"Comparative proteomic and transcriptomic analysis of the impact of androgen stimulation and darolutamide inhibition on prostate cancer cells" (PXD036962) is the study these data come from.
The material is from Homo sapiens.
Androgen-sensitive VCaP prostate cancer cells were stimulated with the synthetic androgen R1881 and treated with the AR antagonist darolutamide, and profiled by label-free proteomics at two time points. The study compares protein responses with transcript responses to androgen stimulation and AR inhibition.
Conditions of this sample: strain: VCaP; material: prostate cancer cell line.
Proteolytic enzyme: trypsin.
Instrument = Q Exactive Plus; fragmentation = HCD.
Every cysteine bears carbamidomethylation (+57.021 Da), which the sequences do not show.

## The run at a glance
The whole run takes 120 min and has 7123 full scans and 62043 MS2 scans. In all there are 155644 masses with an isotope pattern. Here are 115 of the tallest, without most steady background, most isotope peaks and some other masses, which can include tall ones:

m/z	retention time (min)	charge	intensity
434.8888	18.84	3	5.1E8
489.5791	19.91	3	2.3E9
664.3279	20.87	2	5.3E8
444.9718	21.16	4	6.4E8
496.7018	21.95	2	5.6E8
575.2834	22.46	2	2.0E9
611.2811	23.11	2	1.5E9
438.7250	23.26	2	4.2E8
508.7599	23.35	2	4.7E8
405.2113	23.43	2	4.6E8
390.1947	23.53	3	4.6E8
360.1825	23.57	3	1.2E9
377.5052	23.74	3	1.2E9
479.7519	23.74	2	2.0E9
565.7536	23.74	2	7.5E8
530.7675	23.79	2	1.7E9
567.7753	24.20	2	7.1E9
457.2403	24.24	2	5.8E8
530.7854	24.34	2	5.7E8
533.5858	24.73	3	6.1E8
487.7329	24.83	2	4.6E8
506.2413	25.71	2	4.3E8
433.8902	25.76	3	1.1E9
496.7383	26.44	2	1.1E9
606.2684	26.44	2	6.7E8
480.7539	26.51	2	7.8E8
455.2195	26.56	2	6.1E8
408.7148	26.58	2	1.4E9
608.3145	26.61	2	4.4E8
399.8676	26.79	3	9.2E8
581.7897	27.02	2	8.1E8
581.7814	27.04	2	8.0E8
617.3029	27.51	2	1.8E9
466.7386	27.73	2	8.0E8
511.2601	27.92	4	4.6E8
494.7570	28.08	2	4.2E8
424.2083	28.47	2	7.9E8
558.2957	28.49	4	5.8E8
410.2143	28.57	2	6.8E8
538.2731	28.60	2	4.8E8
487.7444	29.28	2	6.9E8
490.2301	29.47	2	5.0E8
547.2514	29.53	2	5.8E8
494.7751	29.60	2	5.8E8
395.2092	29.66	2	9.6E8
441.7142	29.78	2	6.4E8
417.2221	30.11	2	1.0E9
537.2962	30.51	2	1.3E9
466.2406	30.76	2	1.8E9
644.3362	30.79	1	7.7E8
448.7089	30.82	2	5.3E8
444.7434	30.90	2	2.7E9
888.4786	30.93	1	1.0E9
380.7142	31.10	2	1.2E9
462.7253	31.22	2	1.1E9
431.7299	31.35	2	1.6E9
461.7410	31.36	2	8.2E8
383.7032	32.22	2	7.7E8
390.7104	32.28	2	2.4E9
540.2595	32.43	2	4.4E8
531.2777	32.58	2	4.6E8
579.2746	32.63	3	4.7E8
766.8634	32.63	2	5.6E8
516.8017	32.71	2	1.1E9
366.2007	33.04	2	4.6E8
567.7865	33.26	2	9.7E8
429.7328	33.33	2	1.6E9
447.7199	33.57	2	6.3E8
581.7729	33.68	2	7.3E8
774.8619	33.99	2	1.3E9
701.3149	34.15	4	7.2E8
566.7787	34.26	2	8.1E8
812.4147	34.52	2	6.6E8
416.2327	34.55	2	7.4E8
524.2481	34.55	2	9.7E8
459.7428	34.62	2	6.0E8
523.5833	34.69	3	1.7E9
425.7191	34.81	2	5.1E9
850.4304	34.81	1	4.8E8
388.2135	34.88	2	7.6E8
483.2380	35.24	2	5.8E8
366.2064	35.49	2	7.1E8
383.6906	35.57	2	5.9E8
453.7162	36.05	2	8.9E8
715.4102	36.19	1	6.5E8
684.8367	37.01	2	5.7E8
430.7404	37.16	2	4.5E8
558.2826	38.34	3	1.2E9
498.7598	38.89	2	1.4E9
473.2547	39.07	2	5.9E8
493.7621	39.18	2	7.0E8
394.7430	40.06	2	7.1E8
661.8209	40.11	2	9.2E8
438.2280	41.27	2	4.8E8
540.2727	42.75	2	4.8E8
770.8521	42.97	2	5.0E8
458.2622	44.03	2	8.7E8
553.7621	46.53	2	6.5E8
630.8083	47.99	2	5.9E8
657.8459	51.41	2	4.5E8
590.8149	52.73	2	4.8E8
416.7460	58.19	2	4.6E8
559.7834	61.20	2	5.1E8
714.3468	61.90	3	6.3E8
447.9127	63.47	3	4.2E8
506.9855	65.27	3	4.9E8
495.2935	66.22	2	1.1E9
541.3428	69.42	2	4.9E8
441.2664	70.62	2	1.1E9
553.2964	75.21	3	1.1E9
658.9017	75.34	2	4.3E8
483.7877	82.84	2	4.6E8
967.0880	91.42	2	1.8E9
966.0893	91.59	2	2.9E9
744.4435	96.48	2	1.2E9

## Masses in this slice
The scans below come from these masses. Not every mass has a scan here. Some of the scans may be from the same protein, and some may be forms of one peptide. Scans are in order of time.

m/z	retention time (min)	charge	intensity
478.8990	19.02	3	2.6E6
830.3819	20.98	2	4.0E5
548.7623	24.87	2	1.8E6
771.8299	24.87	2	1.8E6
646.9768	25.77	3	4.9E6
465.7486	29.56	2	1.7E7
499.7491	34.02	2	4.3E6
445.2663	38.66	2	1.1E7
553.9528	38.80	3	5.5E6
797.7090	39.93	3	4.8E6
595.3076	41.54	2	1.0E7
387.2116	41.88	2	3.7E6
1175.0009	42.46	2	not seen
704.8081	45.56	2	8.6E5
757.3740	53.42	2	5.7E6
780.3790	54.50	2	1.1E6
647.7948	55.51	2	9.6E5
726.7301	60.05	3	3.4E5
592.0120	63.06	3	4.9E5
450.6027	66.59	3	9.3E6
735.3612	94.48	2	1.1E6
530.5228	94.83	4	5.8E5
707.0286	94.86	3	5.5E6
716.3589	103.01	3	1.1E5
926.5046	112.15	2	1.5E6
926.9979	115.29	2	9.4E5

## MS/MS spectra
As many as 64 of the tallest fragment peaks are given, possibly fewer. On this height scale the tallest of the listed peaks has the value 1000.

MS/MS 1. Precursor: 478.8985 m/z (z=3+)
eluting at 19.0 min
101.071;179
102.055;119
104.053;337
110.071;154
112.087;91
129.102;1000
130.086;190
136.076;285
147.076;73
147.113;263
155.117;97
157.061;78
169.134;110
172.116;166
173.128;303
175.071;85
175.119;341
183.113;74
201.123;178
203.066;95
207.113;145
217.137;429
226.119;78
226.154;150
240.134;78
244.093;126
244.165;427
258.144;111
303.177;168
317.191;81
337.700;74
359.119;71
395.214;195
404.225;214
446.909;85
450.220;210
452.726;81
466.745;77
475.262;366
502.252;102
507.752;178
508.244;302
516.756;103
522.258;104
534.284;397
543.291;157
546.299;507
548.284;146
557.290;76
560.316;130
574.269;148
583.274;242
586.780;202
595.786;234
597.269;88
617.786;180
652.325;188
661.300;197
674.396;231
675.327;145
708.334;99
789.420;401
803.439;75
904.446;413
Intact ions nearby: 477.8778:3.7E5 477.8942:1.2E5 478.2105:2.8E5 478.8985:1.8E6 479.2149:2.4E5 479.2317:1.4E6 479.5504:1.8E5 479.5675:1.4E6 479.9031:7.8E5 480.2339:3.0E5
Annotation: 175.119 = y1 | 303.177 = y2 | 560.316 = y4 | 803.439 = y6 | 466.745 = y7++ | 595.786 = y9++ | 652.325 = y10++ | 543.291 = y4-NH3 | 522.258 = y8-H2O++ | 586.780 = y9-H2O++ | 217.137 = a2 | 101.071 = immonium Q | 102.055 = immonium E | 104.053 = immonium M | 112.087 = immonium R-NH3
Top hit: MLEEEKDKEQR [strong]
Protein: Ubinuclein-1 (UBN1, Q9NPG3)

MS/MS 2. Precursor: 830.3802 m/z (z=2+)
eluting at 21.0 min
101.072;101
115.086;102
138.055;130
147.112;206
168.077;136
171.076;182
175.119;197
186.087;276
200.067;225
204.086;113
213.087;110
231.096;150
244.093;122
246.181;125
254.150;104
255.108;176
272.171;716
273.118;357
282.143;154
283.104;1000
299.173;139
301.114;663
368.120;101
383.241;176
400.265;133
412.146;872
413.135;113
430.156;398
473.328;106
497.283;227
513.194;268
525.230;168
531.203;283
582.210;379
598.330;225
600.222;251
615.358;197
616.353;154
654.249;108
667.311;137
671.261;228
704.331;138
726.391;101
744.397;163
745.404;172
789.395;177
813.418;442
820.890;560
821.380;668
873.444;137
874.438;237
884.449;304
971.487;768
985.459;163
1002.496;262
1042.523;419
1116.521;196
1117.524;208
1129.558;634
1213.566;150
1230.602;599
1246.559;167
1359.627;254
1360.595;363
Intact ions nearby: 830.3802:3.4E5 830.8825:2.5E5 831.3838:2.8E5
Annotation: 147.112 = y1 | 246.181 = y2 | 383.241 = y3 | 497.283 = y4 | 598.330 = y5 | 726.391 = y6 | 813.418 = y7 | 884.449 = y8 | 971.487 = y9 | 1042.523 = y10 | 1129.558 = y11 | 1230.602 = y12 | 200.067 = b2 | 301.114 = b3 | 430.156 = b4 | 531.203 = b5 | 1213.566 = y12-NH3 | 283.104 = b3-H2O | 412.146 = b4-H2O | 513.194 = b5-H2O | 600.222 = b6-H2O | 671.261 = b7-H2O | 273.118 = a3 | 821.380 = parent-H2O++ | 213.087 = int TE-H2O | 231.096 = int TE | 101.072 = immonium Q
Top hit: [Formyl]-GNTETSASASQTNHVK [strong]
Protein: Cyclin-dependent kinase 13 (CDK13, Q14004)

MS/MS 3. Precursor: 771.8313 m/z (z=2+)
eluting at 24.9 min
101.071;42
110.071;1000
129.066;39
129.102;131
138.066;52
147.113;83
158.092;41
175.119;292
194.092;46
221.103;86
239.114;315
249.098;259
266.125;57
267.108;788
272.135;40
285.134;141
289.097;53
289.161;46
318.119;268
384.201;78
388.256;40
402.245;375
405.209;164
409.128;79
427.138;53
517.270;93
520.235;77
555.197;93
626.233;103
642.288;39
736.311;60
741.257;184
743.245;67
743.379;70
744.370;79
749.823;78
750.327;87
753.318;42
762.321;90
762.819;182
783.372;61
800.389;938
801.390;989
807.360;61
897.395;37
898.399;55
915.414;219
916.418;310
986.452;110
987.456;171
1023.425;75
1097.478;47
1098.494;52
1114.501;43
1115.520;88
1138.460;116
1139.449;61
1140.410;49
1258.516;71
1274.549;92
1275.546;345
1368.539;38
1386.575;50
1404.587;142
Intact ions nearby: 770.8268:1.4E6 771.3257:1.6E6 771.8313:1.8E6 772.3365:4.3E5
Annotation: 175.119 = y1 | 405.209 = y3 | 520.235 = y4 | 736.311 = y6 | 807.360 = b7 | 1023.425 = b9 | 1138.460 = b10 | 1368.539 = b12 | 158.092 = y1-NH3
Top hit: TGTFREDTDDTER [strong]
Protein: Ubiquitin carboxyl-terminal hydrolase 8 (USP8, P40818)

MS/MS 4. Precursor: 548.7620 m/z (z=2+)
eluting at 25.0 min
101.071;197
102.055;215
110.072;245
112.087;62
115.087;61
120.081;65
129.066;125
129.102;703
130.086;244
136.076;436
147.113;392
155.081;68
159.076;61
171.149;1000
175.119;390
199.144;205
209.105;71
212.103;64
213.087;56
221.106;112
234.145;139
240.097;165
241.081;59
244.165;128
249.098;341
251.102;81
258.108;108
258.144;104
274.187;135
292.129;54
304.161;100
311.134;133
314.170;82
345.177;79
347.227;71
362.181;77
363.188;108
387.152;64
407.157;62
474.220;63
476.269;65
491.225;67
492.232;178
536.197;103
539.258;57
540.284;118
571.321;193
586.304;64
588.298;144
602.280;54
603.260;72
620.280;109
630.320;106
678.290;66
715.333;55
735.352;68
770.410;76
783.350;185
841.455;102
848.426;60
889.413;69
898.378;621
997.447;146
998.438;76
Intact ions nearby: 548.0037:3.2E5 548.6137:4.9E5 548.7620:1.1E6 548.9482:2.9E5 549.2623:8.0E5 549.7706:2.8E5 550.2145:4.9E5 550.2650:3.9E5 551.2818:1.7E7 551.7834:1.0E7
Annotation: 147.113 = y1 | 234.145 = y2 | 363.188 = y3 | 492.232 = y4 | 783.350 = y6 | 898.378 = y7 | 997.447 = y8 | 199.144 = b2 | 314.170 = b3 | 129.102 = y1-H2O | 130.086 = y1-NH3 | 345.177 = y3-H2O | 474.220 = y4-H2O | 602.280 = y5-H2O | 603.260 = y5-NH3 | 171.149 = a2 | 240.097 = int QE-H2O | 258.108 = int QE | 292.129 = int YQ | 387.152 = int QEE | 407.157 = int DYQ | 536.197 = int DYQE | 101.071 = immonium Q | 102.055 = immonium E | 136.076 = immonium Y
Top hit: VVDYQEESK [very strong]
Protein: Zinc finger protein 292 (ZNF292, O60281)

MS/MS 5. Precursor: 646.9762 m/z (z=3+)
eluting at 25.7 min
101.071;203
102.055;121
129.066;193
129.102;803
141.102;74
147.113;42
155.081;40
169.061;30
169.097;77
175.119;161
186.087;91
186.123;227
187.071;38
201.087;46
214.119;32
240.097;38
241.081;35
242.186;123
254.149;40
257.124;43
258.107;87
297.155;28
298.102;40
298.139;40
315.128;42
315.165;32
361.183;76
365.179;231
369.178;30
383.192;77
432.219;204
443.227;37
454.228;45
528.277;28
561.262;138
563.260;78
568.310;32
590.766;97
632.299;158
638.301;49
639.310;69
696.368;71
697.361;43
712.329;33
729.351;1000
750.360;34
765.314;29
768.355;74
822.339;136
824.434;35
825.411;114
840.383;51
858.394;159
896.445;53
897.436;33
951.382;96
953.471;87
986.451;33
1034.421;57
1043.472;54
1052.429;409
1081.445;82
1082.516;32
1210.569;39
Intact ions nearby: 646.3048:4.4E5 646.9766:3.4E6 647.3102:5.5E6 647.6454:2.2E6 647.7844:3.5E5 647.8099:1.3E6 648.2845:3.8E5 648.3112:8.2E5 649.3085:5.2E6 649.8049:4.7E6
Annotation: 175.119 = y1 | 361.183 = y3 | 432.219 = y4 | 561.262 = y5 | 632.299 = y6 | 729.351 = y7 | 365.179 = y7++ | 858.394 = y8 | 986.451 = y9 | 1043.472 = y10 | 129.066 = b2 | 258.107 = b3 | 315.128 = b4 | 443.227 = b5 | 696.368 = b8 | 825.411 = b9 | 896.445 = b10 | 953.471 = b11 | 1210.569 = b13 | 712.329 = y7-NH3 | 840.383 = y8-H2O | 240.097 = b3-H2O | 101.071 = a2 | 141.102 = int PA-CO | 155.081 = int PG | 169.061 = int EG-H2O | 169.097 = int PA | 186.087 = int GQ | 186.123 = int GK | 187.071 = int EG | 201.087 = int AE | 254.149 = int PGV | 257.124 = int AGQ | 297.155 = int EGK-H2O | 298.139 = int EPA | 315.165 = int EGK | 369.178 = int PAEA | 383.192 = int PGVE | 454.228 = int PGVEA | 102.055 = immonium E
Top hit: GAEGKPGVEAGQEPAEAGER [very strong]
Protein: Next to BRCA1 gene 1 protein (NBR1, Q14596)

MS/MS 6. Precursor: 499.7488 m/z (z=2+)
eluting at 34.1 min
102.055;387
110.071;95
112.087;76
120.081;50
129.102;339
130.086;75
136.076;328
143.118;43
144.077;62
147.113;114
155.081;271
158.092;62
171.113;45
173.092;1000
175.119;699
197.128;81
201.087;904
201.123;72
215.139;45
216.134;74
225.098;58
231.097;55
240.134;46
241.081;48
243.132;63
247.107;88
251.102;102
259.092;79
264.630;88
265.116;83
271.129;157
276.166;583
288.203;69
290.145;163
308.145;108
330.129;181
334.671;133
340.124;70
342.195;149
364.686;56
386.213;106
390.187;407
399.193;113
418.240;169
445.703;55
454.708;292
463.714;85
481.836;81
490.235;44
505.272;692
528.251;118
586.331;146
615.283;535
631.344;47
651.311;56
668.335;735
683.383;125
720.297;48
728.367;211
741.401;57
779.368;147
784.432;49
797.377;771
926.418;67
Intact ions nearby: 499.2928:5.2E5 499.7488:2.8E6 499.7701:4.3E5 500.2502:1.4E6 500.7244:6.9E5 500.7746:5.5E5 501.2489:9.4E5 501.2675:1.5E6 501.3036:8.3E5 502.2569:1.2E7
Annotation: 175.119 = y1 | 276.166 = y2 | 528.251 = y4 | 264.630 = y4++ | 615.283 = y5 | 308.145 = y5++ | 728.367 = y6 | 364.686 = y6++ | 271.129 = b2 | 158.092 = y1-NH3 | 243.132 = a2 | 340.124 = int SHD | 102.055 = immonium E | 110.071 = immonium H | 112.087 = immonium R-NH3
Top hit: [Formyl]-EIISHDTR [moderate]
Protein: NADH-cytochrome b5 reductase 3 (CYB5R3, P00387), if the peptide is right

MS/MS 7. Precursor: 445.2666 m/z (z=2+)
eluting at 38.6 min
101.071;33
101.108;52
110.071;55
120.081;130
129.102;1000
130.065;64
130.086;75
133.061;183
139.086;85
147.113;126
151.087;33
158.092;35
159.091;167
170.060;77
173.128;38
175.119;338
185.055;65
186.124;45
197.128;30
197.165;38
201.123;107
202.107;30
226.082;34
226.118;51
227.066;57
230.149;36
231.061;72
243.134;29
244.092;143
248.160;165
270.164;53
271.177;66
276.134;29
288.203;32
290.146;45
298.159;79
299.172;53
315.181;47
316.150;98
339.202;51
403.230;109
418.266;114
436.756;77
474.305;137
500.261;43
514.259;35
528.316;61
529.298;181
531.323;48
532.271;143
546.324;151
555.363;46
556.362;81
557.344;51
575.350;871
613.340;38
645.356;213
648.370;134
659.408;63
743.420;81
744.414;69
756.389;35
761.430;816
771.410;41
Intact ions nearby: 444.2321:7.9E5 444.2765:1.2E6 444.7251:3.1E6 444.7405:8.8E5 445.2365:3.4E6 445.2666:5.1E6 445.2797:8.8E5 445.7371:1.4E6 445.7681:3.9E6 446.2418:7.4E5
Annotation: 175.119 = y1 | 288.203 = y2 | 474.305 = y4 | 575.350 = y5 | 761.430 = y6 | 315.181 = b2 | 158.092 = y1-NH3 | 271.177 = y2-NH3 | 557.344 = y5-H2O | 743.420 = y6-H2O | 101.108 = a1 | 436.756 = parent-NH3++ | 159.091 = immonium W
Top hit: KWTSVIR [very strong]
Protein: Platelet-activating factor acetylhydrolase IB subunit beta (PAFAH1B1, P43034)

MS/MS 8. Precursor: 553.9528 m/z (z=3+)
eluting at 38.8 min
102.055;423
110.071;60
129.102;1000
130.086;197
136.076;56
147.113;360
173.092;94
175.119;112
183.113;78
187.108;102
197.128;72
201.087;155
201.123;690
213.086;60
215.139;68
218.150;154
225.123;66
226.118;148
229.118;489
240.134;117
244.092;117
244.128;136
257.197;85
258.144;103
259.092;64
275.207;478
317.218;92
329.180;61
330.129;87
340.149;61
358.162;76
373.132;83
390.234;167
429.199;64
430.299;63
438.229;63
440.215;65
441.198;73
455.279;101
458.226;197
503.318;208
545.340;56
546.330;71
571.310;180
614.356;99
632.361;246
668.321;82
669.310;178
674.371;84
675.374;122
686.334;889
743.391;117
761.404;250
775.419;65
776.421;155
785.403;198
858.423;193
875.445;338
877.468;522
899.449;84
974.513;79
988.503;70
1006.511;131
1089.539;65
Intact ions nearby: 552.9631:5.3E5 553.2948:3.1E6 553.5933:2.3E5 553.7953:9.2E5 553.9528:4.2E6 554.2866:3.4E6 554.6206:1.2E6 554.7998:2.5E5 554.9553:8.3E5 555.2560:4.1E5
Annotation: 147.113 = y1 | 275.207 = y2 | 390.234 = y3 | 503.318 = y4 | 632.361 = y5 | 761.404 = y6 | 875.445 = y7 | 438.229 = y7++ | 974.513 = y8 | 1089.539 = y9 | 258.144 = b2 | 329.180 = b3 | 458.226 = b4 | 571.310 = b5 | 686.334 = b6 | 785.403 = b7 | 899.449 = b8 | 129.102 = y1-H2O | 130.086 = y1-NH3 | 257.197 = y2-H2O | 187.108 = y3-NH3++ | 614.356 = y5-H2O | 743.391 = y6-H2O | 858.423 = y7-NH3 | 240.134 = b2-H2O | 440.215 = b4-H2O | 441.198 = b4-NH3 | 668.321 = b6-H2O | 669.310 = b6-NH3 | 173.092 = int EA-CO | 201.087 = int EA | 244.092 = int NE | 244.128 = int DK | 259.092 = int EE | 330.129 = int EAE | 340.149 = int ELD-H2O | 358.162 = int ELD | 373.132 = int NEE | 429.199 = int AELD | 102.055 = immonium E
Top hit: KEAELDVNEELDKK [very strong]
Protein: Platelet-activating factor acetylhydrolase IB subunit beta (PAFAH1B1, P43034)
Apparently also in the isolation window: VETTEDLVAK, charge 2, m/z 552.79; its peaks: 218.150 = y2 | 229.118 = b2 | 317.218 = y3 | 430.299 = y4 | 674.371 = y6 | 775.419 = y7

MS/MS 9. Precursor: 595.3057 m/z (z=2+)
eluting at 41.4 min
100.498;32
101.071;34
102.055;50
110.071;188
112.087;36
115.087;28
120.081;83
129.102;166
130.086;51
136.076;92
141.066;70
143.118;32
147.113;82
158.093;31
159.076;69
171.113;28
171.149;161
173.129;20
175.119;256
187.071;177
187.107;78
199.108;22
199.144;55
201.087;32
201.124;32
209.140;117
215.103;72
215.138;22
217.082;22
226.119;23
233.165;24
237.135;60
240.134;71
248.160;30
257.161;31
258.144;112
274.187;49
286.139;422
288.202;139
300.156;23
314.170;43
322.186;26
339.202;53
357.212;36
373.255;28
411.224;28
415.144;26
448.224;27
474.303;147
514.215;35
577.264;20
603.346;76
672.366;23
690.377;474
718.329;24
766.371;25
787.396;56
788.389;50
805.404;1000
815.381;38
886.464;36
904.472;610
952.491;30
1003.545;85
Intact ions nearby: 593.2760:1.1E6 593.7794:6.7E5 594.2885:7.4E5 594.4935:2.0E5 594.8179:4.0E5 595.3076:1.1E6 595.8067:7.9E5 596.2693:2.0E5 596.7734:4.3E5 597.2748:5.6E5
Annotation: 175.119 = y1 | 274.187 = y2 | 373.255 = y3 | 474.303 = y4 | 603.346 = y5 | 690.377 = y6 | 805.404 = y7 | 904.472 = y8 | 1003.545 = y9 | 187.071 = b2 | 286.139 = b3 | 158.093 = y1-NH3 | 257.161 = y2-NH3 | 672.366 = y6-H2O | 787.396 = y7-H2O | 886.464 = y8-H2O | 159.076 = a2 | 258.144 = a3 | 171.149 = int VV-CO | 173.129 = int TV-CO | 187.107 = int DV-CO | 199.144 = int VV | 201.124 = int TV | 215.103 = int DV | 217.082 = int SE | 314.170 = int DVV | 102.055 = immonium E | 112.087 = immonium R-NH3
Top hit: ADVVDSETVVR [very strong]
Protein: Epithelial splicing regulatory protein 2 (ESRP2, Q9H6T0)

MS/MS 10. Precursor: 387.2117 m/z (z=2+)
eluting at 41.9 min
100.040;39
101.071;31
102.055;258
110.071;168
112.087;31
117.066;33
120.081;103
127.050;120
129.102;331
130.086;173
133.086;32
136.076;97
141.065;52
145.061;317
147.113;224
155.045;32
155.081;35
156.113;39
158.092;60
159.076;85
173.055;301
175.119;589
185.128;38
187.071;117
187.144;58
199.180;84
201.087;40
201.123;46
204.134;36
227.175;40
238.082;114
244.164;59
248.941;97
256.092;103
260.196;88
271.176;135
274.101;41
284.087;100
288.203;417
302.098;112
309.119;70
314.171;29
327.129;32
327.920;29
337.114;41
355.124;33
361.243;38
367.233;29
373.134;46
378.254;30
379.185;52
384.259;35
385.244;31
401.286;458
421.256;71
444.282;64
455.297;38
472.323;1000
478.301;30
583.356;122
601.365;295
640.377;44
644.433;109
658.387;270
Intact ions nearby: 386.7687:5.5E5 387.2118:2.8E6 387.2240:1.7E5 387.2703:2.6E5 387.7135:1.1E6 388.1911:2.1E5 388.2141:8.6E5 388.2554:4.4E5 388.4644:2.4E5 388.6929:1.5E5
Annotation: 175.119 = y1 | 288.203 = y2 | 401.286 = y3 | 472.323 = y4 | 601.365 = y5 | 658.387 = y6 | 173.055 = b2 | 302.098 = b3 | 373.134 = b4 | 158.092 = y1-NH3 | 271.176 = y2-NH3 | 384.259 = y3-NH3 | 455.297 = y4-NH3 | 583.356 = y5-H2O | 640.377 = y6-H2O | 155.045 = b2-H2O | 284.087 = b3-H2O | 355.124 = b4-H2O | 145.061 = a2 | 274.101 = a3 | 159.076 = int GE-CO | 185.128 = int AL | 187.071 = int GE | 199.180 = int LI-CO | 201.087 = int EA | 227.175 = int LI | 314.171 = int EAL | 102.055 = immonium E | 112.087 = immonium R-NH3
Top hit: N[Deamidated]GEALIR [very strong]
Protein: Epithelial splicing regulatory protein 2 (ESRP2, Q9H6T0)

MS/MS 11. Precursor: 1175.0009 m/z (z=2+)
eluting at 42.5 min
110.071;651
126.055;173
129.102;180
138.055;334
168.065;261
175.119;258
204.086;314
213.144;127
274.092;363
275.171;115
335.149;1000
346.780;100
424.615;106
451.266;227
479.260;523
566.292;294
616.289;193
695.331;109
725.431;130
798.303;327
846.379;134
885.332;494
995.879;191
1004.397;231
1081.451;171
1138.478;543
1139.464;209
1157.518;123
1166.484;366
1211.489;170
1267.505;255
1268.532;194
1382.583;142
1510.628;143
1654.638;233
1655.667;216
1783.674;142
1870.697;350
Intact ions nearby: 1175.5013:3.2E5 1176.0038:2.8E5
Annotation: 175.119 = y1 | 335.149 = y2 | 798.303 = y7 | 885.332 = y8 | 1081.451 = y10 | 1138.478 = y11 | 1267.505 = y12 | 1654.638 = y16 | 1783.674 = y17 | 1004.397 = y19++ | 479.260 = b4 | 566.292 = b5 | 695.331 = b6 | 1268.532 = b12 | 995.879 = y19-NH3++ | 451.266 = a4 | 1166.484 = parent-NH3++ | 110.071 = immonium H
Top hit: DLLHSEGSENEGPVSSSSSDCR [very strong]
Protein: Serine/threonine-protein phosphatase 4 regulatory subunit 2 (PPP4R2, Q9NY27)

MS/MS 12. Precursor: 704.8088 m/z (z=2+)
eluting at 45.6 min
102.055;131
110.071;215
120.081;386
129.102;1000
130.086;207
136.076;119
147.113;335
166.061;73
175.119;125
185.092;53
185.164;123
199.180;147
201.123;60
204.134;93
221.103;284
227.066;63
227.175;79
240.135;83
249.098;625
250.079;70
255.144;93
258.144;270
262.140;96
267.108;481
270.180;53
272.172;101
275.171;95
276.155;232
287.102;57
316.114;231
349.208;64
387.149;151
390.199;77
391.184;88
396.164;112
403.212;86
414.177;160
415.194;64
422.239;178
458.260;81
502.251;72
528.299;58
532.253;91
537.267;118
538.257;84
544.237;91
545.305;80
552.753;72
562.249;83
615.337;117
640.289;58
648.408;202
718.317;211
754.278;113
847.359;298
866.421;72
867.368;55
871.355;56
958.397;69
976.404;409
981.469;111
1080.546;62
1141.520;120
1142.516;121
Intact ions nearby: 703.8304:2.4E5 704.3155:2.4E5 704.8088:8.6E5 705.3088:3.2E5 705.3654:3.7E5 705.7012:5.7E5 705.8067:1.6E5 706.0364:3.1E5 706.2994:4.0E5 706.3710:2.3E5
Annotation: 147.113 = y1 | 276.155 = y2 | 391.184 = y3 | 538.257 = y4 | 867.368 = y7 | 1142.516 = y9 | 640.289 = y10++ | 267.108 = b2 | 414.177 = b3 | 871.355 = b7 | 129.102 = y1-H2O | 130.086 = y1-NH3 | 258.144 = y2-H2O | 249.098 = b2-H2O | 396.164 = b3-H2O | 754.278 = b6-H2O | 102.055 = a1 | 110.071 = immonium H | 120.081 = immonium F
Top hit: EHFQDDVFN[Deamidated]EK [strong]; else EHFQDDVFNEK selected as M+1 [very weak]
The 1 Da shift has two readings: isotope or deamidation.
Protein: Nicotinamide phosphoribosyltransferase (NAMPT, P43490)

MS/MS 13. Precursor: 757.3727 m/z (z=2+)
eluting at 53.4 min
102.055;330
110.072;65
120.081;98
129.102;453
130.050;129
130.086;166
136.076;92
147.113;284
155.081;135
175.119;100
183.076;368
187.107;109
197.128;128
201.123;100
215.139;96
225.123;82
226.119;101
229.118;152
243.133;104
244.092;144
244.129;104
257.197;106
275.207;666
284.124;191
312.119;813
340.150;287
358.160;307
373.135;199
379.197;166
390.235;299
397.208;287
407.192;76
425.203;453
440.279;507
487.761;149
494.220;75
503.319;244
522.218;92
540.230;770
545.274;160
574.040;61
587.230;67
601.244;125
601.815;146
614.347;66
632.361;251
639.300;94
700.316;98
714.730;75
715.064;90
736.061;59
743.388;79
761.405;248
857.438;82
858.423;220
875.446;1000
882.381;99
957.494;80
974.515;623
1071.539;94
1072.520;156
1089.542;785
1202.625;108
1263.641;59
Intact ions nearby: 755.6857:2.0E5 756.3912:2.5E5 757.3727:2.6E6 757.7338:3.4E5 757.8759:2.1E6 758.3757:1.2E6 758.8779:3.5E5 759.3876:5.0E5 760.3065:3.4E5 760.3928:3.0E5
Annotation: 147.113 = y1 | 275.207 = y2 | 390.235 = y3 | 503.319 = y4 | 632.361 = y5 | 761.405 = y6 | 875.446 = y7 | 974.515 = y8 | 487.761 = y8++ | 1089.542 = y9 | 545.274 = y9++ | 1202.625 = y10 | 601.815 = y10++ | 183.076 = b2 | 312.119 = b3 | 425.203 = b4 | 540.230 = b5 | 639.300 = b6 | 882.381 = b8 | 129.102 = y1-H2O | 130.086 = y1-NH3 | 257.197 = y2-H2O | 614.347 = y5-H2O | 743.388 = y6-H2O | 857.438 = y7-H2O | 858.423 = y7-NH3 | 957.494 = y8-NH3 | 1071.539 = y9-H2O | 1072.520 = y9-NH3 | 407.192 = b4-H2O | 522.218 = b5-H2O | 155.081 = a2 | 284.124 = a3 | 397.208 = a4 | 201.123 = int LD-CO | 215.139 = int EL-CO | 225.123 = int EL-H2O | 229.118 = int LD | 243.133 = int EL | 244.092 = int NE | 244.129 = int DK | 340.150 = int ELD-H2O | 358.160 = int ELD | 373.135 = int NEE | 102.055 = immonium E
Top hit: E[Dehydrated]AELDVNEELDKK [weak]; else EAE[Dehydrated]LDVNEELDKK [weak]
The fragments leave the site open.
Protein: Platelet-activating factor acetylhydrolase IB subunit beta (PAFAH1B1, P43034)

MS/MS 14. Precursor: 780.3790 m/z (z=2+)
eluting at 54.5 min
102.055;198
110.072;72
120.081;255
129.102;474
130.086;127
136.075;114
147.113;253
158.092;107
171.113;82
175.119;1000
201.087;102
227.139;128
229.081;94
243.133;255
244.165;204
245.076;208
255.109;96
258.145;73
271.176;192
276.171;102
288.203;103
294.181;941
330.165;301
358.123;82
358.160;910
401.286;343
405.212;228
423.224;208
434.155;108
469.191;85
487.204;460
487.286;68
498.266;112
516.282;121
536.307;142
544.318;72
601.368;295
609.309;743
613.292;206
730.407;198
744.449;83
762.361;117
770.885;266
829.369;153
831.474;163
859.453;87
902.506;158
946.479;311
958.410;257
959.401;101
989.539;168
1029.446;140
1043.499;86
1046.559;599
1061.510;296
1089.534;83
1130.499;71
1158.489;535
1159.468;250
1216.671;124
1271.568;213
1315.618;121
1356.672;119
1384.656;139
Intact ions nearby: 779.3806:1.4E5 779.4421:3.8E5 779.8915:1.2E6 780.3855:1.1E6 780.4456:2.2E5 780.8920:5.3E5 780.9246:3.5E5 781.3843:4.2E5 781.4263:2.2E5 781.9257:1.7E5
Annotation: none made
Top hit: unidentified

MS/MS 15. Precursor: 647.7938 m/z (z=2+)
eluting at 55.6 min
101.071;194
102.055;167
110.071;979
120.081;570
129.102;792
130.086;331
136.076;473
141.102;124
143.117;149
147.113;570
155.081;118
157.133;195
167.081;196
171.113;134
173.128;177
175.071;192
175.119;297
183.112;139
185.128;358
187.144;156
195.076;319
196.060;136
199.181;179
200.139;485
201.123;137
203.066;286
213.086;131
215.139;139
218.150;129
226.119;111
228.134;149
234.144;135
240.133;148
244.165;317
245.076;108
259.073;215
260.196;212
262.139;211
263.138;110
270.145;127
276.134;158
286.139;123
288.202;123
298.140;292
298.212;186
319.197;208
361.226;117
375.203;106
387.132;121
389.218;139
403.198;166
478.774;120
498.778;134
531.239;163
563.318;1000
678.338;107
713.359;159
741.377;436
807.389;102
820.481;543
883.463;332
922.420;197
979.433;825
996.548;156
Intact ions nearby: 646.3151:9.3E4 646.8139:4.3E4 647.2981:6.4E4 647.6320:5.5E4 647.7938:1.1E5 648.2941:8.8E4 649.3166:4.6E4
Annotation: 147.113 = y1 | 218.150 = y2 | 319.197 = y3 | 563.318 = y5 | 678.338 = y6 | 807.389 = y7 | 922.420 = y8 | 979.433 = y9 | 203.066 = b2 | 129.102 = y1-H2O | 130.086 = y1-NH3 | 200.139 = y2-H2O | 201.123 = y2-NH3 | 298.140 = b3-H2O | 175.071 = a2 | 286.139 = int IGD | 102.055 = immonium E | 120.081 = immonium F
Top hit: DSIGDEDPFTAK [very strong]
Protein: Intraflagellar transport protein 122 homolog (IFT122, Q9HBG6)
Apparently also in the isolation window: LAILGIHNEVSK, charge 2, m/z 647.38; its peaks: 185.128 = b2 | 234.144 = y2 | 298.212 = b3 | 713.359 = y6 | 883.463 = y8 | 996.548 = y9

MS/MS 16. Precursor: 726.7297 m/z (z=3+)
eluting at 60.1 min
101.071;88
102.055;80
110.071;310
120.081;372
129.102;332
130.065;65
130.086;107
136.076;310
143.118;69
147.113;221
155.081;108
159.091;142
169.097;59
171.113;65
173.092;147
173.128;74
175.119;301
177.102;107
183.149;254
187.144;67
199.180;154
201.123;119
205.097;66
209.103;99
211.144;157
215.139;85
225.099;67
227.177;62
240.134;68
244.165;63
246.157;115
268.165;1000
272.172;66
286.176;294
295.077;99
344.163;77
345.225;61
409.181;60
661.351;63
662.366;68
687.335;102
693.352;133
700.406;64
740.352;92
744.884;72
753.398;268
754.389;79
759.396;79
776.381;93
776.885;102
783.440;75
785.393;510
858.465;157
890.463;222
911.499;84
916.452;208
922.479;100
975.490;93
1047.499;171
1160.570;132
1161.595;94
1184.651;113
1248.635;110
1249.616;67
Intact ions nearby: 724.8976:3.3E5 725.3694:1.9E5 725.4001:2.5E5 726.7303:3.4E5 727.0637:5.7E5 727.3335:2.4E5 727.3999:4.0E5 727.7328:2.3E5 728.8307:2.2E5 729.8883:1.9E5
Annotation: 175.119 = y1 | 246.157 = y2 | 345.225 = y3 | 700.406 = y6 | 975.490 = y8 | 1161.595 = y10 | 1248.635 = y11 | 693.352 = y12++ | 785.393 = y14++ | 890.463 = y16++ | 173.092 = b2 | 286.176 = b3 | 911.499 = y8-CH4SO | 661.351 = y12-CH4SO++ | 753.398 = y14-CH4SO++ | 776.381 = y14-H2O++ | 776.885 = y14-NH3++ | 858.465 = y16-CH4SO++ | 155.081 = b2-H2O | 268.165 = b3-H2O | 143.118 = int VA-CO | 171.113 = int VA | 183.149 = int LP-CO | 187.144 = int TI-CO | 199.180 = int IL-CO | 211.144 = int LP | 215.139 = int TI | 225.099 = int SH | 227.177 = int IL | 409.181 = int PSHS | 101.071 = immonium Q | 110.071 = immonium H
Top hit: ATILPLPSHSSVQM[Oxidation]QNLVAR [very strong]
Protein: Zinc finger protein castor homolog 1 (CASZ1, Q86V15)

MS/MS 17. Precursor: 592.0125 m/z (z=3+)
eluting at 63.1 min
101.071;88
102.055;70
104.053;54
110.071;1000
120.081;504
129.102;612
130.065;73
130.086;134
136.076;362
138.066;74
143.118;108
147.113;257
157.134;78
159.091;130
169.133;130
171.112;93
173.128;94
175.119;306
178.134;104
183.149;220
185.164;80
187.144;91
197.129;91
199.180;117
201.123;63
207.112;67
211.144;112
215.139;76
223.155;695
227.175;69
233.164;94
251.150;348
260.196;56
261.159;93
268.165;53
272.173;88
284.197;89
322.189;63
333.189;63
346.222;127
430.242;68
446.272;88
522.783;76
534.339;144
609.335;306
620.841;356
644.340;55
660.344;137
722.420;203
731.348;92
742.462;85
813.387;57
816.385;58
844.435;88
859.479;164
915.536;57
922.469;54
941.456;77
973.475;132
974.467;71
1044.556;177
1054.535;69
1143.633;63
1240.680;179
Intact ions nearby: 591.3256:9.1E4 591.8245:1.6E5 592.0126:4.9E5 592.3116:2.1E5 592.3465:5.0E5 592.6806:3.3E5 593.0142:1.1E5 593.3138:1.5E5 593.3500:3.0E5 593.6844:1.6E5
Annotation: 175.119 = y1 | 333.189 = y3 | 446.272 = y4 | 609.335 = y5 | 722.420 = y6 | 859.479 = y7 | 430.242 = y7++ | 1044.556 = y9 | 522.783 = y9++ | 1143.633 = y10 | 1240.680 = y11 | 620.841 = y11++ | 251.150 = b2 | 534.339 = b5 | 915.536 = b9 | 346.222 = b3-H2O | 223.155 = a2 | 143.118 = int LG-CO | 169.133 = int PV-CO | 171.112 = int LG | 173.128 = int LS-CO | 183.149 = int LP-CO | 197.129 = int PV | 199.180 = int IL-CO | 201.123 = int LS | 211.144 = int LP | 227.175 = int IL | 268.165 = int GLP | 284.197 = int ILG | 101.071 = immonium Q | 110.071 = immonium H | 136.076 = immonium Y
Top hit: HILGLPVGQHIYLSAR [very strong]
Protein: NADH-cytochrome b5 reductase 3 (CYB5R3, P00387)

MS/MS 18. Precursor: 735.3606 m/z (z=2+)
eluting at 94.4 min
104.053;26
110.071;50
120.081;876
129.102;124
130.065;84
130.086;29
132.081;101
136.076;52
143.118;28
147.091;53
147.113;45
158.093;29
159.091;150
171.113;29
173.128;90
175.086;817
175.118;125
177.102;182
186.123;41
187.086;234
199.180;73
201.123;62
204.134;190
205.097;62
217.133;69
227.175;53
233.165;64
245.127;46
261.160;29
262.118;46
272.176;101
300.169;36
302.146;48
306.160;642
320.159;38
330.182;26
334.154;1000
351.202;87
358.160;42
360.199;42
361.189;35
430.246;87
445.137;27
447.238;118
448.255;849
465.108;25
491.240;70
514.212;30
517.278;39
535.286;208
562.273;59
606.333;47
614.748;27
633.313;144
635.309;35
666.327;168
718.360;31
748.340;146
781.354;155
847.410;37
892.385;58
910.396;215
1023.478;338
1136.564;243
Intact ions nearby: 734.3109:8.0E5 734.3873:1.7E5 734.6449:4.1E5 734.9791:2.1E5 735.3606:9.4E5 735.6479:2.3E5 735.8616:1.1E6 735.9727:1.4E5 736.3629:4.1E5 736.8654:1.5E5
Annotation: 147.113 = y1 | 204.134 = y2 | 351.202 = y3 | 448.255 = y4 | 535.286 = y5 | 666.327 = y6 | 781.354 = y7 | 910.396 = y8 | 1023.478 = y9 | 1136.564 = y10 | 334.154 = b2 | 447.238 = b3 | 129.102 = y1-H2O | 130.086 = y1-NH3 | 186.123 = y2-H2O | 430.246 = y4-H2O | 517.278 = y5-H2O | 892.385 = y8-H2O | 306.160 = a2 | 177.102 = int FG-CO | 199.180 = int II-CO | 205.097 = int FG | 217.133 = int PF-CO | 227.175 = int II | 245.127 = int PF | 272.176 = int WI-CO | 300.169 = int WI | 358.160 = int IED | 104.053 = immonium M | 120.081 = immonium F | 159.091 = immonium W
Top hit: FWIIEDMSPFGK [very strong]
Protein: Zinc finger protein castor homolog 1 (CASZ1, Q86V15)

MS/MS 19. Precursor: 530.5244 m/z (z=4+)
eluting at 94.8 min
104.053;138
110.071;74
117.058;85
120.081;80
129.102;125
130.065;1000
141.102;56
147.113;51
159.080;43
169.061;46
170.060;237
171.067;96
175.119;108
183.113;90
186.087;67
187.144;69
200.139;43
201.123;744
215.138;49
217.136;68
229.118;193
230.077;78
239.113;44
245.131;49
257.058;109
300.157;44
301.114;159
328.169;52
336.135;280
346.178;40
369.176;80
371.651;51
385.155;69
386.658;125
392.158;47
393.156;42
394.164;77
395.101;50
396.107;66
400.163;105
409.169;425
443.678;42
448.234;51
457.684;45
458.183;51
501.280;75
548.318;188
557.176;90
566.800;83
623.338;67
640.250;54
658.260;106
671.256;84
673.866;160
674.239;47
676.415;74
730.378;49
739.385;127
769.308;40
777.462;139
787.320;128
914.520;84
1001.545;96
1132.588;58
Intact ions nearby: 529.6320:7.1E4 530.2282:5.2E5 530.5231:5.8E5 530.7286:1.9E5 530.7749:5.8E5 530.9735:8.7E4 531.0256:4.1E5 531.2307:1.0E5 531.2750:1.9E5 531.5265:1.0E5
Annotation: 175.119 = y1 | 548.318 = y4 | 676.415 = y5 | 777.462 = y6 | 914.520 = y7 | 1001.545 = y8 | 501.280 = y8++ | 1132.588 = y9 | 566.800 = y9++ | 623.338 = y10++ | 673.866 = y11++ | 739.385 = y12++ | 229.118 = b2 | 300.157 = b3 | 730.378 = y12-H2O++ | 201.123 = a2 | 301.114 = int AND | 328.169 = int IMT-H2O | 346.178 = int IMT | 104.053 = immonium M | 110.071 = immonium H
Top hit: DLANDIMTLMSHTKPYIR [very strong]
Protein: AP-3 complex subunit delta-1 (AP3D1, O14617)

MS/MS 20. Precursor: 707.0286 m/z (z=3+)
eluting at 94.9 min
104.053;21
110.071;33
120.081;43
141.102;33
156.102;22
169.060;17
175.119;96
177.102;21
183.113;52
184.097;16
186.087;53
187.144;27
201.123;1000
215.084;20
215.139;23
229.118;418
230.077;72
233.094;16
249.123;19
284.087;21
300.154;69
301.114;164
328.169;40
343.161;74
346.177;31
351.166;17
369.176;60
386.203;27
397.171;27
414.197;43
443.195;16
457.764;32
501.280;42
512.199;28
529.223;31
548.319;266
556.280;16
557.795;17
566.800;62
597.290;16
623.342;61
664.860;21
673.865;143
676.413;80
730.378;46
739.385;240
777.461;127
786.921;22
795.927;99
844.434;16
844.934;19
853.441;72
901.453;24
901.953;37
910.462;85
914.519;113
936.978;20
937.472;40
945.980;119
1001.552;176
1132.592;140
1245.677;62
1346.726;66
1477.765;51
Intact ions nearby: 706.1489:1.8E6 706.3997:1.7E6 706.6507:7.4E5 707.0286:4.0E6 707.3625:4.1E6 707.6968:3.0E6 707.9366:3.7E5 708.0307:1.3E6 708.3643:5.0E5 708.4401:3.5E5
Same neutral mass as scan 19, at another charge and at about the same time. Recurring here: scan 19's y7, y8, y8++, y9, y9++, y10++, y11++ and y12++.
Annotation: 175.119 = y1 | 548.319 = y4 | 676.413 = y5 | 777.461 = y6 | 914.519 = y7 | 457.764 = y7++ | 1001.552 = y8 | 501.280 = y8++ | 1132.592 = y9 | 566.800 = y9++ | 1245.677 = y10 | 623.342 = y10++ | 1346.726 = y11 | 673.865 = y11++ | 1477.765 = y12 | 739.385 = y12++ | 795.927 = y13++ | 853.441 = y14++ | 910.462 = y15++ | 945.980 = y16++ | 229.118 = b2 | 300.154 = b3 | 414.197 = b4 | 529.223 = b5 | 557.795 = y9-H2O++ | 664.860 = y11-H2O++ | 730.378 = y12-H2O++ | 786.921 = y13-H2O++ | 844.434 = y14-H2O++ | 844.934 = y14-NH3++ | 901.453 = y15-H2O++ | 901.953 = y15-NH3++ | 936.978 = y16-H2O++ | 937.472 = y16-NH3++ | 397.171 = b4-NH3 | 512.199 = b5-NH3 | 201.123 = a2 | 386.203 = a4 | 186.087 = int AN | 187.144 = int TL-CO | 215.084 = int MT-H2O | 215.139 = int TL | 230.077 = int ND | 233.094 = int MT | 301.114 = int AND | 328.169 = int IMT-H2O | 343.161 = int NDI | 346.177 = int IMT | 104.053 = immonium M | 110.071 = immonium H
Top hit: DLANDIMTLMSHTKPYIR [very strong]
Protein: AP-3 complex subunit delta-1 (AP3D1, O14617)

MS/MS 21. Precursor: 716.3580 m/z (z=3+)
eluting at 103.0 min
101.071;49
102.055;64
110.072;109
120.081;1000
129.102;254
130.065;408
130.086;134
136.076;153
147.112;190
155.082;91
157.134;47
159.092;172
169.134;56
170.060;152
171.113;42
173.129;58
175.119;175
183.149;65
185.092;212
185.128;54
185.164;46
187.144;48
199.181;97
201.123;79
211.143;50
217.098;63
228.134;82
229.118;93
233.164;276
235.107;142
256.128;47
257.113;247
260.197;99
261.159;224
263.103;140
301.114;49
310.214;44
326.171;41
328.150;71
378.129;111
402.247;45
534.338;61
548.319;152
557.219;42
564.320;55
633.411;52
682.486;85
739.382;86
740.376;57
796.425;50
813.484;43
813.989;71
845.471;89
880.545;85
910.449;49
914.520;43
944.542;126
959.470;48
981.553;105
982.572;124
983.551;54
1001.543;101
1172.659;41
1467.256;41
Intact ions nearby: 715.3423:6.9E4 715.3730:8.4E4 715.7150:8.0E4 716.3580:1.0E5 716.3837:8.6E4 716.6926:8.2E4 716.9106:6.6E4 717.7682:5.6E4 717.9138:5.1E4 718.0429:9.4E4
Annotation: 175.119 = y1 | 548.319 = y4 | 914.520 = y7 | 1001.543 = y8 | 739.382 = y12++ | 257.113 = b2 | 328.150 = b3 | 557.219 = b5 | 229.118 = a2 | 110.072 = immonium H | 136.076 = immonium Y
Top hit: [Formyl]-DLANDIMTLMSHTKPYIR [very weak]
Protein: AP-3 complex subunit delta-1 (AP3D1, O14617), if the peptide is right

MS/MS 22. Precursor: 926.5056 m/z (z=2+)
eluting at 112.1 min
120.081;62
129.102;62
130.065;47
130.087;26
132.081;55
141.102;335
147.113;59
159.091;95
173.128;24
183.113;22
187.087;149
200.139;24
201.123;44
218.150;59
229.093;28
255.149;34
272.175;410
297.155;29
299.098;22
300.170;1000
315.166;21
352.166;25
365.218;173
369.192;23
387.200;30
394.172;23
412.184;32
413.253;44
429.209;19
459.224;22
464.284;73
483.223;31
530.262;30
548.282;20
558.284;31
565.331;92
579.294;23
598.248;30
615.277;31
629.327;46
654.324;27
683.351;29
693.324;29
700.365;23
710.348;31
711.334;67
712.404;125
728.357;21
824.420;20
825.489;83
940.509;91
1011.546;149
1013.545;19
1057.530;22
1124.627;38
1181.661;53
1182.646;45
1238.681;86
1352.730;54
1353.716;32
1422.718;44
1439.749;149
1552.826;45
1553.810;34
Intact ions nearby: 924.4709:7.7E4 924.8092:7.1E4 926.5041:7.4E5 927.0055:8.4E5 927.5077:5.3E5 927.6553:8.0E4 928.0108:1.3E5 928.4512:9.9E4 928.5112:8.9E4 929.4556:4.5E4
Annotation: 147.113 = y1 | 218.150 = y2 | 365.218 = y3 | 464.284 = y4 | 565.331 = y5 | 712.404 = y6 | 825.489 = y7 | 940.509 = y8 | 1011.546 = y9 | 1124.627 = y10 | 1181.661 = y11 | 1238.681 = y12 | 1352.730 = y13 | 1439.749 = y14 | 1552.826 = y15 | 300.170 = b2 | 413.253 = b3 | 129.102 = y1-H2O | 130.087 = y1-NH3 | 200.139 = y2-H2O | 201.123 = y2-NH3 | 1422.718 = y14-NH3 | 654.324 = b6-NH3 | 710.348 = b7-H2O | 711.334 = b7-NH3 | 824.420 = b8-NH3 | 272.175 = a2 | 229.093 = int NGG | 297.155 = int ISN-H2O | 315.166 = int ISN | 369.192 = int WIS-H2O | 387.200 = int WIS | 120.081 = immonium F | 159.091 = immonium W
Top hit: LWISNGGLADIFTVFAK [very strong]
Protein: Very long-chain specific acyl-CoA dehydrogenase, mitochondrial (ACADVL, P49748)

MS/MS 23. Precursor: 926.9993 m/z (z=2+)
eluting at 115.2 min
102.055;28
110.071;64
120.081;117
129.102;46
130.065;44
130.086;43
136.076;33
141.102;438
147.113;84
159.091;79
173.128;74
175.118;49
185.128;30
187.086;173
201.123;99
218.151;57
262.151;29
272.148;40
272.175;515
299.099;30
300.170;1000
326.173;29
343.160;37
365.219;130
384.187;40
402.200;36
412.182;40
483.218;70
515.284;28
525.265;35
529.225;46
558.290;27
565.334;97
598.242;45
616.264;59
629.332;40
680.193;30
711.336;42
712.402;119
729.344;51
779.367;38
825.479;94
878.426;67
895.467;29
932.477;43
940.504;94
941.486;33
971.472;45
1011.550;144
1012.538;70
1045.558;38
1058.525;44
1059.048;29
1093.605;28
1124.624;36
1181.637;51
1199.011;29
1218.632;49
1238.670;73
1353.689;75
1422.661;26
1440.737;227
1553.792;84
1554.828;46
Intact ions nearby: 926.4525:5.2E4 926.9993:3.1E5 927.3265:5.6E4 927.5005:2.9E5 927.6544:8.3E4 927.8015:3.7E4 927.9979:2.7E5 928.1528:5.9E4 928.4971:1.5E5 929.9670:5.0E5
Against scan 22, the neutral mass is about 0.99 Da heavier. Shared peaks include scan 22's y5, y6, y7, y8, y9, y10, y11 and y12. Moved by the same mass: that scan's y13 to 1353.689, y14 to 1440.737, y15 to 1553.792.
Annotation: 147.113 = y1 | 218.151 = y2 | 365.219 = y3 | 565.334 = y5 | 712.402 = y6 | 825.479 = y7 | 940.504 = y8 | 1011.550 = y9 | 1124.624 = y10 | 1181.637 = y11 | 1238.670 = y12 | 1353.689 = y13 | 1440.737 = y14 | 1553.792 = y15 | 300.170 = b2 | 729.344 = b7 | 129.102 = y1-H2O | 130.086 = y1-NH3 | 201.123 = y2-NH3 | 711.336 = b7-H2O | 895.467 = b9-H2O | 272.175 = a2 | 185.128 = int LA | 343.160 = int N[Deamidated]GGL | 120.081 = immonium F | 159.091 = immonium W
Top hit: LWISN[Deamidated]GGLADIFTVFAK [very strong]
Protein: Very long-chain specific acyl-CoA dehydrogenase, mitochondrial (ACADVL, P49748)

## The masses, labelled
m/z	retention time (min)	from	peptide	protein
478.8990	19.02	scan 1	MLEEEKDKEQR	UBN1
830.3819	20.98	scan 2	[Formyl]-GNTETSASASQTNHVK	CDK13
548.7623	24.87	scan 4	VVDYQEESK	ZNF292
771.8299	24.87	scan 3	TGTFREDTDDTER	USP8
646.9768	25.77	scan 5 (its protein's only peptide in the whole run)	GAEGKPGVEAGQEPAEAGER	NBR1 (rests on one peptide)
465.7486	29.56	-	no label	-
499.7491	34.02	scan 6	[Formyl]-EIISHDTR (uncertain)	CYB5R3, if the peptide is right
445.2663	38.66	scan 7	KWTSVIR	PAFAH1B1
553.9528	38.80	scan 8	KEAELDVNEELDKK	PAFAH1B1
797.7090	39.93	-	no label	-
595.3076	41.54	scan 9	ADVVDSETVVR	ESRP2
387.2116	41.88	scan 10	N[Deamidated]GEALIR	ESRP2
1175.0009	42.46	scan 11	DLLHSEGSENEGPVSSSSSDCR	PPP4R2
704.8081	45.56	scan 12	EHFQDDVFN[Deamidated]EK	NAMPT
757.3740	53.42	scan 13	E[Dehydrated]AELDVNEELDKK (site uncertain)	PAFAH1B1
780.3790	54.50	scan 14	no label	-
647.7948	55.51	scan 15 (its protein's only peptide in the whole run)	DSIGDEDPFTAK	IFT122 (rests on one peptide)
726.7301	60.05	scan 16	ATILPLPSHSSVQM[Oxidation]QNLVAR	CASZ1
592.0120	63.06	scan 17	HILGLPVGQHIYLSAR	CYB5R3
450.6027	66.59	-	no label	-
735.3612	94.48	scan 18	FWIIEDMSPFGK	CASZ1
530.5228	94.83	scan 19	DLANDIMTLMSHTKPYIR	AP3D1
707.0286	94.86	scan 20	DLANDIMTLMSHTKPYIR	AP3D1
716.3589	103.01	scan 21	[Formyl]-DLANDIMTLMSHTKPYIR (only a guess)	AP3D1, if the peptide is right
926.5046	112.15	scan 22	LWISNGGLADIFTVFAK	ACADVL
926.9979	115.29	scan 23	LWISN[Deamidated]GGLADIFTVFAK	ACADVL

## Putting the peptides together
- Scans 7, 8 and 13: 3 peptides of Platelet-activating factor acetylhydrolase IB subunit beta (PAFAH1B1, P43034). These scans cover residues 33-46 and 54-60 of its 410 residues.
- Scans 9 and 10: 2 peptides of Epithelial splicing regulatory protein 2 (ESRP2, Q9H6T0). These scans cover residues 250-260 and 298-304 of its 727 residues.
- Scans 16 and 18: 2 peptides of Zinc finger protein castor homolog 1 (CASZ1, Q86V15). These scans cover residues 289-308 and 1403-1414 of its 1759 residues.